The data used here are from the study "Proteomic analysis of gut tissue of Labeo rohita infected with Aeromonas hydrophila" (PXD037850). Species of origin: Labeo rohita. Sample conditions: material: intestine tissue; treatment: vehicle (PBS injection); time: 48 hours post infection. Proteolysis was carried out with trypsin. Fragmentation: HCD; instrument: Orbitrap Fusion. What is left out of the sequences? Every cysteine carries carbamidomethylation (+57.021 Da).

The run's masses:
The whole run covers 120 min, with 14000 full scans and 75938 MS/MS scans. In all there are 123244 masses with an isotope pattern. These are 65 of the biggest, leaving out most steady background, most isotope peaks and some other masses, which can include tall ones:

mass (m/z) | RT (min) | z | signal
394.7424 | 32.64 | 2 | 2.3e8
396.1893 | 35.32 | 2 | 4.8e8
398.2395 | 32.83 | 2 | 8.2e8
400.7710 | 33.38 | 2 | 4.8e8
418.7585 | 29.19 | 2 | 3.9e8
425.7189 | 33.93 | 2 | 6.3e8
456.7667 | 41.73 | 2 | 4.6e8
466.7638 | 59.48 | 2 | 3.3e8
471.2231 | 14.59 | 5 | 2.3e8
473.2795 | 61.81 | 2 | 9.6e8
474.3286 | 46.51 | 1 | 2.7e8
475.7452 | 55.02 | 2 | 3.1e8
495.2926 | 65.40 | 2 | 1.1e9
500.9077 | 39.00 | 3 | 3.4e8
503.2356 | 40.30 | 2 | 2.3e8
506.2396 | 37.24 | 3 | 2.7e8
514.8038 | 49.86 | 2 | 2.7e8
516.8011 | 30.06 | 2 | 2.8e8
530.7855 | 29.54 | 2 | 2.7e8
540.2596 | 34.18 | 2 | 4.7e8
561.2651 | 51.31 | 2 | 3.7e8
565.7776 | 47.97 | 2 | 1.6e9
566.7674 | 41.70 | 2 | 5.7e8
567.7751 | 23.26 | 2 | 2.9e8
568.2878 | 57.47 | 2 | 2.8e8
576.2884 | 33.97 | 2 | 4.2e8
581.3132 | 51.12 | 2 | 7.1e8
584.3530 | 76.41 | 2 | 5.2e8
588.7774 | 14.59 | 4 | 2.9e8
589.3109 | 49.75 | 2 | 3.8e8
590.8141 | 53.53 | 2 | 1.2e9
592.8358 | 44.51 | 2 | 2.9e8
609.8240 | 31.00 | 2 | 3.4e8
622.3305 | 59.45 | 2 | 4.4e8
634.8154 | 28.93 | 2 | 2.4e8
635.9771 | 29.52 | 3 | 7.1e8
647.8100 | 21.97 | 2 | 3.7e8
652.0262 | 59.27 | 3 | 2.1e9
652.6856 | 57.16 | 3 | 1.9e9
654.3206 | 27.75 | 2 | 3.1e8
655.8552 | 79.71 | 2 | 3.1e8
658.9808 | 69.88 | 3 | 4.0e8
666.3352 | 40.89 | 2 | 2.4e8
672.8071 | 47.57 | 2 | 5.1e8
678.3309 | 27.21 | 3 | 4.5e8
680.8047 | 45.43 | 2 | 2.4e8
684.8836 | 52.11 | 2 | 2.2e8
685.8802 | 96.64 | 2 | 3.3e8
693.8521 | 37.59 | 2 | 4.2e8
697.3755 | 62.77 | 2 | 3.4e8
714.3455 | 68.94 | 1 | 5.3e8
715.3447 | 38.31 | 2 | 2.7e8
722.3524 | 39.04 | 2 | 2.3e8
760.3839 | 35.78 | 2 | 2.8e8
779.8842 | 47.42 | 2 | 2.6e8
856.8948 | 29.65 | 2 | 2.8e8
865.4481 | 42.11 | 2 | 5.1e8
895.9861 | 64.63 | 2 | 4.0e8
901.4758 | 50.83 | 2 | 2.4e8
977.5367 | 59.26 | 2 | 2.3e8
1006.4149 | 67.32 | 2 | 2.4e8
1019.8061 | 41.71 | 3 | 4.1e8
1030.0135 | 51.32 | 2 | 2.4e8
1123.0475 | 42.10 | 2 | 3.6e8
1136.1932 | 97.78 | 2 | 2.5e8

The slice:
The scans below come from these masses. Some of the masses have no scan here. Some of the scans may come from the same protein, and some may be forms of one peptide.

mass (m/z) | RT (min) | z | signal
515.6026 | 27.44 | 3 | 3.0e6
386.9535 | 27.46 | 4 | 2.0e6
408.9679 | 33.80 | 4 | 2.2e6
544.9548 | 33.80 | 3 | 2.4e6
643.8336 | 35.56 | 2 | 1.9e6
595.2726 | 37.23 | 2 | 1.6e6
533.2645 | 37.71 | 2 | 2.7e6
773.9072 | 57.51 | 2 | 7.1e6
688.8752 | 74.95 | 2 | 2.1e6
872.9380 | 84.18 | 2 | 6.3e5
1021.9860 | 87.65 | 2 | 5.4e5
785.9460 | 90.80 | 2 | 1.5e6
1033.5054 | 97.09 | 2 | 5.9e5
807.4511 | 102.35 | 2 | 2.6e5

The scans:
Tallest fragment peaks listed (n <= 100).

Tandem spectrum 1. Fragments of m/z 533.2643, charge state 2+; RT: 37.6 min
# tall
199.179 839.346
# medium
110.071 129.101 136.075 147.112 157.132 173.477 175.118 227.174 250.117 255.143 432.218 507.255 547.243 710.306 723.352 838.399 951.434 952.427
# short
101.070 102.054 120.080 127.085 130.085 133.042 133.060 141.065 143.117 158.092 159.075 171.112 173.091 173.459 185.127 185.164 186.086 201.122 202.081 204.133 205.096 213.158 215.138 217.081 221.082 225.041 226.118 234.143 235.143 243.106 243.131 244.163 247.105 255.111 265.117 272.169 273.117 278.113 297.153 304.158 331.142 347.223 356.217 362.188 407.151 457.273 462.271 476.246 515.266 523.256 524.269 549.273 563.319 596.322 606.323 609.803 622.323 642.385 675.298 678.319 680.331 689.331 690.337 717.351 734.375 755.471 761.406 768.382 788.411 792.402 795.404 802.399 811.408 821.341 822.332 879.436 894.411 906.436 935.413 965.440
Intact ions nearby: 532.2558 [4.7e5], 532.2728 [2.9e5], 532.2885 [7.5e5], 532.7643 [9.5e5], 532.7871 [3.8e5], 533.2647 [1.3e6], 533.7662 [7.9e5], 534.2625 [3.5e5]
Assignment: LIEYDQER (99%)
Source protein: H/ACA ribonucleoprotein complex subunit DKC1 (H4Q32_018982, A0ABQ8LJZ3)
Labelled peaks:
m/z 175.118: y1
m/z 304.158: y2
m/z 432.218: y3
m/z 547.243: y4
m/z 710.306: y5
m/z 839.346: y6
m/z 952.427: y7
m/z 227.174: b2
m/z 356.217: b3
m/z 158.092: y1-NH3
m/z 265.117: y4-H2O^2+
m/z 821.341: y6-H2O
m/z 935.413: y7-NH3
m/z 199.179: a2
m/z 215.138: int. IE-CO
m/z 243.131: int. IE
m/z 407.151: int. YDQ
m/z 101.070: imm. Q
m/z 102.054: imm. E
m/z 136.075: imm. Y
Likely interfering peptide: LGCQVCLSK [z=2] - y1 147.112, b2 171.112, y2 234.143, b3 331.142, y4 507.255, y5 606.323, y7 894.411, y8 951.434

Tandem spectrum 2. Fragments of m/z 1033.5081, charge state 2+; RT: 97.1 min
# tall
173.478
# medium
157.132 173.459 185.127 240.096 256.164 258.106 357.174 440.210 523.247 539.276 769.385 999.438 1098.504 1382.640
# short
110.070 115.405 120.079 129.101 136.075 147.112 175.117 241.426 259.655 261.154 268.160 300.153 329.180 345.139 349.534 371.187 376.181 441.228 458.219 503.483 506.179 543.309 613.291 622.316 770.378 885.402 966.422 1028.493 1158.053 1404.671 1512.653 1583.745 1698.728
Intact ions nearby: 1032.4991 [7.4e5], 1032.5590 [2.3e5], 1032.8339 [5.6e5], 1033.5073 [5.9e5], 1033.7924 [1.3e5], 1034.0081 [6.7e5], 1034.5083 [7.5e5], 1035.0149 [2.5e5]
Assignment: ALALDAEGNLVDDFVFDGGK (99%)
Source protein: L-2-hydroxyglutarate dehydrogenase, mitochondrial (H4Q32_009440, A0ABQ8M5N9)
Labelled peaks:
m/z 147.112: y1
m/z 261.154: y3
m/z 376.181: y4
m/z 523.247: y5
m/z 622.316: y6
m/z 769.385: y7
m/z 999.438: y9
m/z 1098.504: y10
m/z 1382.640: y13
m/z 185.127: b2
m/z 256.164: b3
m/z 129.101: y1-H2O
m/z 157.132: a2
m/z 240.096: int. AEG-H2O
m/z 258.106: int. AEG
m/z 300.153: int. ALD
m/z 371.187: int. ALDA
m/z 120.079: imm. F

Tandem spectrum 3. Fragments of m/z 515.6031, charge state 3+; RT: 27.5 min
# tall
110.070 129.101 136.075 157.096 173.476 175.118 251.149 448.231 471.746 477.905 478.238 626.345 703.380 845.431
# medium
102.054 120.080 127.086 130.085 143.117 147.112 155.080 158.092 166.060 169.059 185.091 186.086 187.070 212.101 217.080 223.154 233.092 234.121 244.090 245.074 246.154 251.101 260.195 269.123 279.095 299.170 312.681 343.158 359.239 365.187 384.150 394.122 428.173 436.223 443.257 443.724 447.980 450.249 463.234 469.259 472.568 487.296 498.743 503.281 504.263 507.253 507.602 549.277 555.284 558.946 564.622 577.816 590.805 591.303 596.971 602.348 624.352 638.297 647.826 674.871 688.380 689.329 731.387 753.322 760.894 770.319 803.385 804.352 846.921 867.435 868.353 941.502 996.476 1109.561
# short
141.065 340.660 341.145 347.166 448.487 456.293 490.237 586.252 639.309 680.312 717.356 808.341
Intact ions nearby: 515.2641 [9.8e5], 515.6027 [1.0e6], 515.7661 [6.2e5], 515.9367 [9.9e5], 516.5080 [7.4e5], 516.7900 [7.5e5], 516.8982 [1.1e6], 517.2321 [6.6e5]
Assignment: LHNALENEHQLAR (99%)
Source protein: H/ACA ribonucleoprotein complex subunit DKC1 (H4Q32_018982, A0ABQ8LJZ3)
Labelled peaks:
m/z 175.118: y1
m/z 246.154: y2
m/z 359.239: y3
m/z 487.296: y4
m/z 624.352: y5
m/z 312.681: y5^2+
m/z 867.435: y7
m/z 996.476: y8
m/z 498.743: y8^2+
m/z 1109.561: y9
m/z 555.284: y9^2+
m/z 590.805: y10^2+
m/z 647.826: y11^2+
m/z 477.905: y12^3+
m/z 251.149: b2
m/z 365.187: b3
m/z 436.223: b4
m/z 158.092: y1-NH3
m/z 490.237: y8-NH3^2+
m/z 639.309: y11-NH3^2+
m/z 223.154: a2
m/z 299.170: int. NAL
m/z 102.054: imm. E
m/z 110.070: imm. H
m/z 478.238: y12^3+ isotope
Likely interfering peptide: SPNEVNEIK [z=2] - y1 147.112, b2 185.091, y2 260.195, b4 428.173, y4 503.281, y5 602.348, y6 731.387, y7 845.431

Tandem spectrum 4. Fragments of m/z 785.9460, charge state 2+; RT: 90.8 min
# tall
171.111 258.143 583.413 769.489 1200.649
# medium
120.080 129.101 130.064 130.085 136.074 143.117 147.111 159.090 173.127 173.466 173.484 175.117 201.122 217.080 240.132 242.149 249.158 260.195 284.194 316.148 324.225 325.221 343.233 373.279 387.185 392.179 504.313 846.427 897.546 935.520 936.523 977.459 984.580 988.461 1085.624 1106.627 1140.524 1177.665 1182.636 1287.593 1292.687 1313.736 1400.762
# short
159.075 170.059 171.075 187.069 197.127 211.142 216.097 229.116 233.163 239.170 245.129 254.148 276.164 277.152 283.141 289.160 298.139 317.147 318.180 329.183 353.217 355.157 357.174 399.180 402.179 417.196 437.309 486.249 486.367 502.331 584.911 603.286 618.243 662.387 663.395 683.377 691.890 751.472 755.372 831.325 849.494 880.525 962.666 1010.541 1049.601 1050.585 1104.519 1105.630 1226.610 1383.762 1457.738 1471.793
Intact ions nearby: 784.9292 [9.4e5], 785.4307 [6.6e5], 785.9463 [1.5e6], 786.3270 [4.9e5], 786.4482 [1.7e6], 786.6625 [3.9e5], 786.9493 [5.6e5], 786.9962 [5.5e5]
Assignment: VASLDTSQWPLLLK (99%)
Source protein: H/ACA ribonucleoprotein complex subunit DKC1 (H4Q32_018982, A0ABQ8LJZ3)
Labelled peaks:
m/z 147.111: y1
m/z 260.195: y2
m/z 373.279: y3
m/z 486.367: y4
m/z 583.413: y5
m/z 769.489: y6
m/z 897.546: y7
m/z 984.580: y8
m/z 1085.624: y9
m/z 1200.649: y10
m/z 1313.736: y11
m/z 1400.762: y12
m/z 1471.793: y13
m/z 171.111: b2
m/z 258.143: b3
m/z 486.249: b5
m/z 988.461: b9
m/z 129.101: y1-H2O
m/z 130.085: y1-NH3
m/z 880.525: y7-NH3
m/z 1182.636: y10-H2O
m/z 240.132: b3-H2O
m/z 353.217: b4-H2O
m/z 143.117: a2
m/z 159.075: int. AS
m/z 173.127: int. SL-CO
m/z 201.122: int. SL
m/z 211.142: int. PL
m/z 216.097: int. SQ
m/z 217.080: int. DT
m/z 229.116: int. LD
m/z 298.139: int. SLD-H2O
m/z 316.148: int. SLD
m/z 324.225: int. PLL
m/z 387.185: int. ASLD
m/z 417.196: int. SLDT
m/z 437.309: int. PLLL
m/z 159.090: imm. W

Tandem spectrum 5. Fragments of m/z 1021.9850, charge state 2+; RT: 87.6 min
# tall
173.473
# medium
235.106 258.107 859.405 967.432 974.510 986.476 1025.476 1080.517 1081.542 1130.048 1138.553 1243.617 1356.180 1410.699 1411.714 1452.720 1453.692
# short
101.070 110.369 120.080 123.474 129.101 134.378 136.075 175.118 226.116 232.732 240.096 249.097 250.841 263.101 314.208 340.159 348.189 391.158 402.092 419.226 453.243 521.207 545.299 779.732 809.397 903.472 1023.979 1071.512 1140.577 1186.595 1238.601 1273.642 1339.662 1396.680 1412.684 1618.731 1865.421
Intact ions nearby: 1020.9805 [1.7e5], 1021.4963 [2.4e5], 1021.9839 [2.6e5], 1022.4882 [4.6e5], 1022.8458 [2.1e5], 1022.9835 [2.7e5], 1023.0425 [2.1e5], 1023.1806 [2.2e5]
Assignment: DFQEAGGTVITDFEASDIK (90%)
Source protein: L-2-hydroxyglutarate dehydrogenase, mitochondrial (H4Q32_009440, A0ABQ8M5N9)
Labelled peaks:
m/z 809.397: y7
m/z 1025.476: y9
m/z 1138.553: y10
m/z 1452.720: y14
m/z 263.101: b2
m/z 391.158: b3
m/z 129.101: y1-H2O
m/z 235.106: a2
m/z 101.070: imm. Q
m/z 120.080: imm. F

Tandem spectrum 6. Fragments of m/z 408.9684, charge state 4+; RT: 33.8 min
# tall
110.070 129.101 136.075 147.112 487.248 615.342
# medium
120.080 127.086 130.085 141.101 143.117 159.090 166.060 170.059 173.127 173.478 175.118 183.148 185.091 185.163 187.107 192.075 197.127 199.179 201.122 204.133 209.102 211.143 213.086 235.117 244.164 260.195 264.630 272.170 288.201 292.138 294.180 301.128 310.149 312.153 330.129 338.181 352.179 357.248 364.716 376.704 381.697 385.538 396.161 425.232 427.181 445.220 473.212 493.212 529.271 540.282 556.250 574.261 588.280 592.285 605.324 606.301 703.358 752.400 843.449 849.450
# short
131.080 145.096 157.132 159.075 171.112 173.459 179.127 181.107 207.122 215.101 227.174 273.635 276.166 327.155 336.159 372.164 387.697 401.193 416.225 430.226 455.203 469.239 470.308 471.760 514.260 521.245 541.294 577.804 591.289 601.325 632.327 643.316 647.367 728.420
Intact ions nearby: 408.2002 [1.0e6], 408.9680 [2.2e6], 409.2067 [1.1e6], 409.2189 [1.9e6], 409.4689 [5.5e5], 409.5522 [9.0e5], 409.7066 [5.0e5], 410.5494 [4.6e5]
Assignment: TAHYTPLPHGSNPLK (99%)
Source protein: H/ACA ribonucleoprotein complex subunit DKC1 (H4Q32_018982, A0ABQ8LJZ3)
Labelled peaks:
m/z 147.112: y1
m/z 260.195: y2
m/z 357.248: y3
m/z 179.127: y3^2+
m/z 615.342: y6
m/z 752.400: y7
m/z 376.704: y7^2+
m/z 849.450: y8
m/z 425.232: y8^2+
m/z 310.149: b3
m/z 473.212: b4
m/z 574.261: b5
m/z 336.159: b6^2+
m/z 129.101: y1-H2O
m/z 130.085: y1-NH3
m/z 541.294: y5-NH3
m/z 416.225: y8-H2O^2+
m/z 292.138: b3-H2O
m/z 455.203: b4-H2O
m/z 556.250: b5-H2O
m/z 327.155: b6-H2O^2+
m/z 145.096: a2
m/z 445.220: a4
m/z 372.164: int. AHY
m/z 396.161: int. HGSN
m/z 493.212: int. PHGSN
m/z 110.070: imm. H
m/z 136.075: imm. Y

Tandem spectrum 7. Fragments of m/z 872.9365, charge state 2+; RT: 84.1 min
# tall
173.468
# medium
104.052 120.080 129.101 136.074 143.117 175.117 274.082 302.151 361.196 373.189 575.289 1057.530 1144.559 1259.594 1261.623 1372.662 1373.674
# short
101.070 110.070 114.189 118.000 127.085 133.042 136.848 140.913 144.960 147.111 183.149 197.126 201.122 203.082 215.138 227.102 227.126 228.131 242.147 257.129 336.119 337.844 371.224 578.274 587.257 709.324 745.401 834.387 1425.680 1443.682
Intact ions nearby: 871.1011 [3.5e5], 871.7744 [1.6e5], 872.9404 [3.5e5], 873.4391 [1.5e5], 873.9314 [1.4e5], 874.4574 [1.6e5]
Assignment: GIMALDSPNTGIVDWR (99%)
Source protein: L-2-hydroxyglutarate dehydrogenase, mitochondrial (H4Q32_009440, A0ABQ8M5N9)
Labelled peaks:
m/z 175.117: y1
m/z 361.196: y2
m/z 575.289: y4
m/z 745.401: y6
m/z 1057.530: y9
m/z 1144.559: y10
m/z 1259.594: y11
m/z 1372.662: y12
m/z 302.151: b3
m/z 373.189: b4
m/z 1425.680: y13-H2O
m/z 143.117: a2
m/z 371.224: int. TGIV
m/z 104.052: imm. M
m/z 1373.674: y12 isotope

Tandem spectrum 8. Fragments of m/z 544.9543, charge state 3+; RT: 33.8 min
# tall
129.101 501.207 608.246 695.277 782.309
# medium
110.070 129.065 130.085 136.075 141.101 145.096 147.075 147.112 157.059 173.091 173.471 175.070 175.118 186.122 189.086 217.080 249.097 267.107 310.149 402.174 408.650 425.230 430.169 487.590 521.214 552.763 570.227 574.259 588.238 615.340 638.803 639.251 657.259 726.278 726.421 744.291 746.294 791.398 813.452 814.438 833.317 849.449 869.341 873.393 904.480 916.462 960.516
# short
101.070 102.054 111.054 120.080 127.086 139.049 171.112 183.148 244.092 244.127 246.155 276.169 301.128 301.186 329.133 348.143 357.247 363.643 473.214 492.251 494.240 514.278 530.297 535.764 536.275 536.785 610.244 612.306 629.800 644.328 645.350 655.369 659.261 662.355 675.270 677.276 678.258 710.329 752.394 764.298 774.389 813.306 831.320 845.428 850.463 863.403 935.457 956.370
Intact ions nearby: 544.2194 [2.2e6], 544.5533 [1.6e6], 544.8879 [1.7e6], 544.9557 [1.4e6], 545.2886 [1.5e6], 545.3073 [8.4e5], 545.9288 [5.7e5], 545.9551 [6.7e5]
Same neutral mass as scan 6, in a different charge state and at about the same time. Shared peaks include scan 6's b4, b5, y1, y3, y6, y7, y8 and y8^2+.
Assignment: TAHYTPLPHGSNPLK (99%)
Source protein: H/ACA ribonucleoprotein complex subunit DKC1 (H4Q32_018982, A0ABQ8LJZ3)
Labelled peaks:
m/z 147.112: y1
m/z 357.247: y3
m/z 615.340: y6
m/z 752.394: y7
m/z 849.449: y8
m/z 425.230: y8^2+
m/z 530.297: y10^2+
m/z 662.355: y12^2+
m/z 487.590: y13^3+
m/z 173.091: b2
m/z 310.149: b3
m/z 473.214: b4
m/z 574.259: b5
m/z 638.803: b12^2+
m/z 129.101: y1-H2O
m/z 130.085: y1-NH3
m/z 629.800: b12-H2O^2+
m/z 145.096: a2
m/z 110.070: imm. H
m/z 136.075: imm. Y

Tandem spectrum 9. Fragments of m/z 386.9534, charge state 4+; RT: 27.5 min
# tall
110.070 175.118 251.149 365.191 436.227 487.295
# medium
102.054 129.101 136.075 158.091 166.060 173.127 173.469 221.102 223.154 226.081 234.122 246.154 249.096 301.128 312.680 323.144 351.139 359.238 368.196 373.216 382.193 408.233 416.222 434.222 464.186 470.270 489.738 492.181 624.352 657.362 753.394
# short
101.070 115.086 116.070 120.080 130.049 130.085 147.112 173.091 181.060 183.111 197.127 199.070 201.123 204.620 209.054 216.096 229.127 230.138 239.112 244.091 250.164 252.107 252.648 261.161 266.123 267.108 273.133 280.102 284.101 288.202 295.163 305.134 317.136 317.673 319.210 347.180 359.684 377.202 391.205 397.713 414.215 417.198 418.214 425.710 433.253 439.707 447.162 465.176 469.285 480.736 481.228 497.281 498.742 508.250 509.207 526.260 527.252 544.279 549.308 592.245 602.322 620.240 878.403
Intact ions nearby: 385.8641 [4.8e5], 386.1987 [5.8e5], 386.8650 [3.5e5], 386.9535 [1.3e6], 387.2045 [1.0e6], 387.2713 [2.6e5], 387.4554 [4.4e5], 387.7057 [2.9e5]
The same neutral mass as scan 3, in a different charge state and at about the same time. The peaks in common include scan 3's b4, y1, y2, y3, y4, y5, y5^2+ and y8^2+.
Assignment: LHNALENEHQLAR (99%)
Source protein: H/ACA ribonucleoprotein complex subunit DKC1 (H4Q32_018982, A0ABQ8LJZ3)
Labelled peaks:
m/z 175.118: y1
m/z 246.154: y2
m/z 359.238: y3
m/z 487.295: y4
m/z 624.352: y5
m/z 312.680: y5^2+
m/z 753.394: y6
m/z 377.202: y6^2+
m/z 434.222: y7^2+
m/z 498.742: y8^2+
m/z 251.149: b2
m/z 365.191: b3
m/z 436.227: b4
m/z 549.308: b5
m/z 158.091: y1-NH3
m/z 229.127: y2-NH3
m/z 469.285: y4-H2O
m/z 470.270: y4-NH3
m/z 368.196: y6-H2O^2+
m/z 425.710: y7-NH3^2+
m/z 489.738: y8-H2O^2+
m/z 347.180: b3-H2O
m/z 418.214: b4-H2O
m/z 223.154: a2
m/z 408.233: a4
m/z 216.096: int. EN-CO
m/z 226.081: int. EN-H2O
m/z 239.112: int. EH-CO
m/z 244.091: int. EN
m/z 249.096: int. EH-H2O
m/z 252.107: int. HN
m/z 266.123: int. HQ
m/z 267.108: int. EH
m/z 323.144: int. HNA
m/z 508.250: int. EHQL
m/z 509.207: int. NEHQ
m/z 101.070: imm. Q
m/z 102.054: imm. E
m/z 110.070: imm. H

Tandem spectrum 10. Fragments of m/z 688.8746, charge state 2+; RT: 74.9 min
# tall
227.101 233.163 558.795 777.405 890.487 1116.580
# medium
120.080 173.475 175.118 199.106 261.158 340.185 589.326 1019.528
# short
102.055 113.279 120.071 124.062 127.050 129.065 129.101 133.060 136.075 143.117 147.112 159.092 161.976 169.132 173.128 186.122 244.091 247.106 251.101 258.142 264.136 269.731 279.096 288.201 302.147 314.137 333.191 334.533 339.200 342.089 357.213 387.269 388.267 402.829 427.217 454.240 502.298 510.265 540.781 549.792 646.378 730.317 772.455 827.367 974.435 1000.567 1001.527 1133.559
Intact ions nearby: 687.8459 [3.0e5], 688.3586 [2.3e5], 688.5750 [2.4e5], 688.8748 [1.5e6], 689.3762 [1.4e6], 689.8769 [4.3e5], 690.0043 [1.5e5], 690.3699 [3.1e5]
Assignment: FIPELSTSDVLR (99%)
Source protein: L-2-hydroxyglutarate dehydrogenase, mitochondrial (H4Q32_009440, A0ABQ8M5N9)
Labelled peaks:
m/z 175.118: y1
m/z 288.201: y2
m/z 387.269: y3
m/z 502.298: y4
m/z 589.326: y5
m/z 777.405: y7
m/z 890.487: y8
m/z 1019.528: y9
m/z 510.265: y9^2+
m/z 1116.580: y10
m/z 558.795: y10^2+
m/z 261.158: b2
m/z 1001.527: y9-H2O
m/z 549.792: y10-H2O^2+
m/z 233.163: a2
m/z 199.106: int. PE-CO
m/z 227.101: int. PE
m/z 340.185: int. IPE
m/z 427.217: int. PELS
m/z 102.055: imm. E
m/z 120.080: imm. F

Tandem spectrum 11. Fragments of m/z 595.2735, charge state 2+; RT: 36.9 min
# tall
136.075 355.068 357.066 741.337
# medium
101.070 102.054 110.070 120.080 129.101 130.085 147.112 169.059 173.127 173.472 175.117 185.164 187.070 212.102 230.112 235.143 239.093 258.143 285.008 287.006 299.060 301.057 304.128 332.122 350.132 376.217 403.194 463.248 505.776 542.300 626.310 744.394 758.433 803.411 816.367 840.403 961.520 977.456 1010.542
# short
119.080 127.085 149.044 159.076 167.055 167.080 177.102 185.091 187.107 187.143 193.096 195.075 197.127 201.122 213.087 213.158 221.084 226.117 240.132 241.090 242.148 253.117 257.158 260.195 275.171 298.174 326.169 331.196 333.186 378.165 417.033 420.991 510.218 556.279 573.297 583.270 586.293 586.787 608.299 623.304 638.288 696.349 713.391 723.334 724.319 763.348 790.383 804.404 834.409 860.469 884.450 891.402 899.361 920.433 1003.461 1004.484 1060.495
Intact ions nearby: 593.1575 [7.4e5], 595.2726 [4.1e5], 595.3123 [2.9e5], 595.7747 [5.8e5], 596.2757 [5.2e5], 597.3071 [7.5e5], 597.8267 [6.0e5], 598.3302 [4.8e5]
Assignment: EGYVDYSTQK (99%)
Source protein: H/ACA ribonucleoprotein complex subunit DKC1 (H4Q32_018982, A0ABQ8LJZ3)
Labelled peaks:
m/z 147.112: y1
m/z 275.171: y2
m/z 376.217: y3
m/z 463.248: y4
m/z 626.310: y5
m/z 741.337: y6
m/z 840.403: y7
m/z 1003.461: y8
m/z 1060.495: y9
m/z 187.070: b2
m/z 350.132: b3
m/z 129.101: y1-H2O
m/z 130.085: y1-NH3
m/z 257.158: y2-H2O
m/z 258.143: y2-NH3
m/z 608.299: y5-H2O
m/z 169.059: b2-H2O
m/z 332.122: b3-H2O
m/z 102.054: a1
m/z 159.076: a2
m/z 378.165: int. YVD
m/z 101.070: imm. Q
m/z 136.075: imm. Y

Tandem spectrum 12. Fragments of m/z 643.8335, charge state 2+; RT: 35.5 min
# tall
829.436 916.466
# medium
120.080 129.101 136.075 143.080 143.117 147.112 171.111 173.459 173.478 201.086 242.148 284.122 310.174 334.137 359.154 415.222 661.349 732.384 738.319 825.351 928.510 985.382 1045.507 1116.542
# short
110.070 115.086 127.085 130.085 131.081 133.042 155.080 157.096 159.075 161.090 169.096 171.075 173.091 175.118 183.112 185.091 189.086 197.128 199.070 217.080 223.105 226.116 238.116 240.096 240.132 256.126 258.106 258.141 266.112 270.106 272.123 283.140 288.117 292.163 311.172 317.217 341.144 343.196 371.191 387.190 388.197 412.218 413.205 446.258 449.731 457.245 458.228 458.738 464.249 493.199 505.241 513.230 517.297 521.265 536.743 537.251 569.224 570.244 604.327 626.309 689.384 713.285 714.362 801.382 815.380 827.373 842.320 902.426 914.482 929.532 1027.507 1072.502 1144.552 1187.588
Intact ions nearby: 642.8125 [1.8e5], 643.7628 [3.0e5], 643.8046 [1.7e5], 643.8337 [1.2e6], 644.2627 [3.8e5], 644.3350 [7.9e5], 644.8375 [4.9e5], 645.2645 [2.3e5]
Assignment: VAAESPAGSAEGLK (99%)
Source protein: L-2-hydroxyglutarate dehydrogenase, mitochondrial (H4Q32_009440, A0ABQ8M5N9)
Labelled peaks:
m/z 147.112: y1
m/z 317.217: y3
m/z 446.258: y4
m/z 517.297: y5
m/z 604.327: y6
m/z 661.349: y7
m/z 732.384: y8
m/z 829.436: y9
m/z 415.222: y9^2+
m/z 916.466: y10
m/z 458.738: y10^2+
m/z 1045.507: y11
m/z 1116.542: y12
m/z 1187.588: y13
m/z 171.111: b2
m/z 242.148: b3
m/z 371.191: b4
m/z 458.228: b5
m/z 626.309: b7
m/z 129.101: y1-H2O
m/z 130.085: y1-NH3
m/z 714.362: y8-H2O
m/z 449.731: y10-H2O^2+
m/z 1027.507: y11-H2O
m/z 143.117: a2
m/z 343.196: a4
m/z 115.086: int. AA-CO
m/z 131.081: int. SA-CO
m/z 143.080: int. AA
m/z 157.096: int. SP-CO
m/z 159.075: int. SA
m/z 169.096: int. PA
m/z 173.091: int. AE-CO
m/z 185.091: int. SP
m/z 189.086: int. ES-CO
m/z 199.070: int. ES-H2O
m/z 201.086: int. AE
m/z 217.080: int. ES
m/z 226.116: int. PAG
m/z 238.116: int. SPA-H2O
m/z 240.096: int. AEG-H2O
m/z 256.126: int. SPA
m/z 258.106: int. AEG
m/z 270.106: int. AES-H2O
m/z 272.123: int. AAE
m/z 288.117: int. AES
m/z 359.154: int. AAES
m/z 513.230: int. PAGSAE

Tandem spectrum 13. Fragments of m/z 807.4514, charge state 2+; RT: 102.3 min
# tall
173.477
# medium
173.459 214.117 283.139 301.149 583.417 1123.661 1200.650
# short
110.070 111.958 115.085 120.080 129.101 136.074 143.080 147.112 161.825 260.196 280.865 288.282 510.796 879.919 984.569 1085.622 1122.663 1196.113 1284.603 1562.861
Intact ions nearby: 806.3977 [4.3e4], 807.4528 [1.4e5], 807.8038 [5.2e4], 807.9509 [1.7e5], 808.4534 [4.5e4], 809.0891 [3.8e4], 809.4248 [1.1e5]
Against scan 4, this peptide measures about 43.01 Da heavier. The peaks in common include that scan's y1, y2, y5, y8, y9 and y10. Moved by the same mass: scan 4's b2 to 214.117, b3 to 301.149.
Assignment: [Carbamyl]-VASLDTSQWPLLLK (85%); else another sequence or form (15%)
Source protein: H/ACA ribonucleoprotein complex subunit DKC1 (H4Q32_018982, A0ABQ8LJZ3)
Labelled peaks:
m/z 147.112: y1
m/z 260.196: y2
m/z 583.417: y5
m/z 984.569: y8
m/z 1085.622: y9
m/z 1200.650: y10
m/z 143.080: b1
m/z 214.117: b2
m/z 301.149: b3
m/z 129.101: y1-H2O
m/z 283.139: b3-H2O
m/z 115.085: a1

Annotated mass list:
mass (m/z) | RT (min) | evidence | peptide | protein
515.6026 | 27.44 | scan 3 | LHNALENEHQLAR | H/ACA ribonucleoprotein complex subunit DKC1 (A0ABQ8LJZ3)
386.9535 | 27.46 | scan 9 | LHNALENEHQLAR | H/ACA ribonucleoprotein complex subunit DKC1 (A0ABQ8LJZ3)
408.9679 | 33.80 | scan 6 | TAHYTPLPHGSNPLK | H/ACA ribonucleoprotein complex subunit DKC1 (A0ABQ8LJZ3)
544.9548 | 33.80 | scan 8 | TAHYTPLPHGSNPLK | H/ACA ribonucleoprotein complex subunit DKC1 (A0ABQ8LJZ3)
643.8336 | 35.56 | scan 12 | VAAESPAGSAEGLK | L-2-hydroxyglutarate dehydrogenase, mitochondrial (A0ABQ8M5N9)
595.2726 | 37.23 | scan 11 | EGYVDYSTQK | H/ACA ribonucleoprotein complex subunit DKC1 (A0ABQ8LJZ3)
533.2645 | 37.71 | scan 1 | LIEYDQER | H/ACA ribonucleoprotein complex subunit DKC1 (A0ABQ8LJZ3)
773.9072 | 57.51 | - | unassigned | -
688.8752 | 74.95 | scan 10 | FIPELSTSDVLR | L-2-hydroxyglutarate dehydrogenase, mitochondrial (A0ABQ8M5N9)
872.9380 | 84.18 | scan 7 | GIMALDSPNTGIVDWR | L-2-hydroxyglutarate dehydrogenase, mitochondrial (A0ABQ8M5N9)
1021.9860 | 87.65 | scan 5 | DFQEAGGTVITDFEASDIK | L-2-hydroxyglutarate dehydrogenase, mitochondrial (A0ABQ8M5N9)
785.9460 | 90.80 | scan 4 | VASLDTSQWPLLLK | H/ACA ribonucleoprotein complex subunit DKC1 (A0ABQ8LJZ3)
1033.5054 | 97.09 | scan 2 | ALALDAEGNLVDDFVFDGGK | L-2-hydroxyglutarate dehydrogenase, mitochondrial (A0ABQ8M5N9)
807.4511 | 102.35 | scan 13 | [Carbamyl]-VASLDTSQWPLLLK | H/ACA ribonucleoprotein complex subunit DKC1 (A0ABQ8LJZ3)

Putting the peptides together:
- Scans 1, 3, 4, 6, 8, 9, 11 and 13: 5 peptides of H/ACA ribonucleoprotein complex subunit DKC1 (H4Q32_018982, A0ABQ8LJZ3). These scans cover residues 57-70, 149-163, 242-254, 301-308 and 511-520 of its 607 residues.
- Scans 2, 5, 7, 10 and 12: 5 peptides of L-2-hydroxyglutarate dehydrogenase, mitochondrial (H4Q32_009440, A0ABQ8M5N9). These scans cover residues 184-199, 208-240, 391-402 and 409-428 of its 466 residues.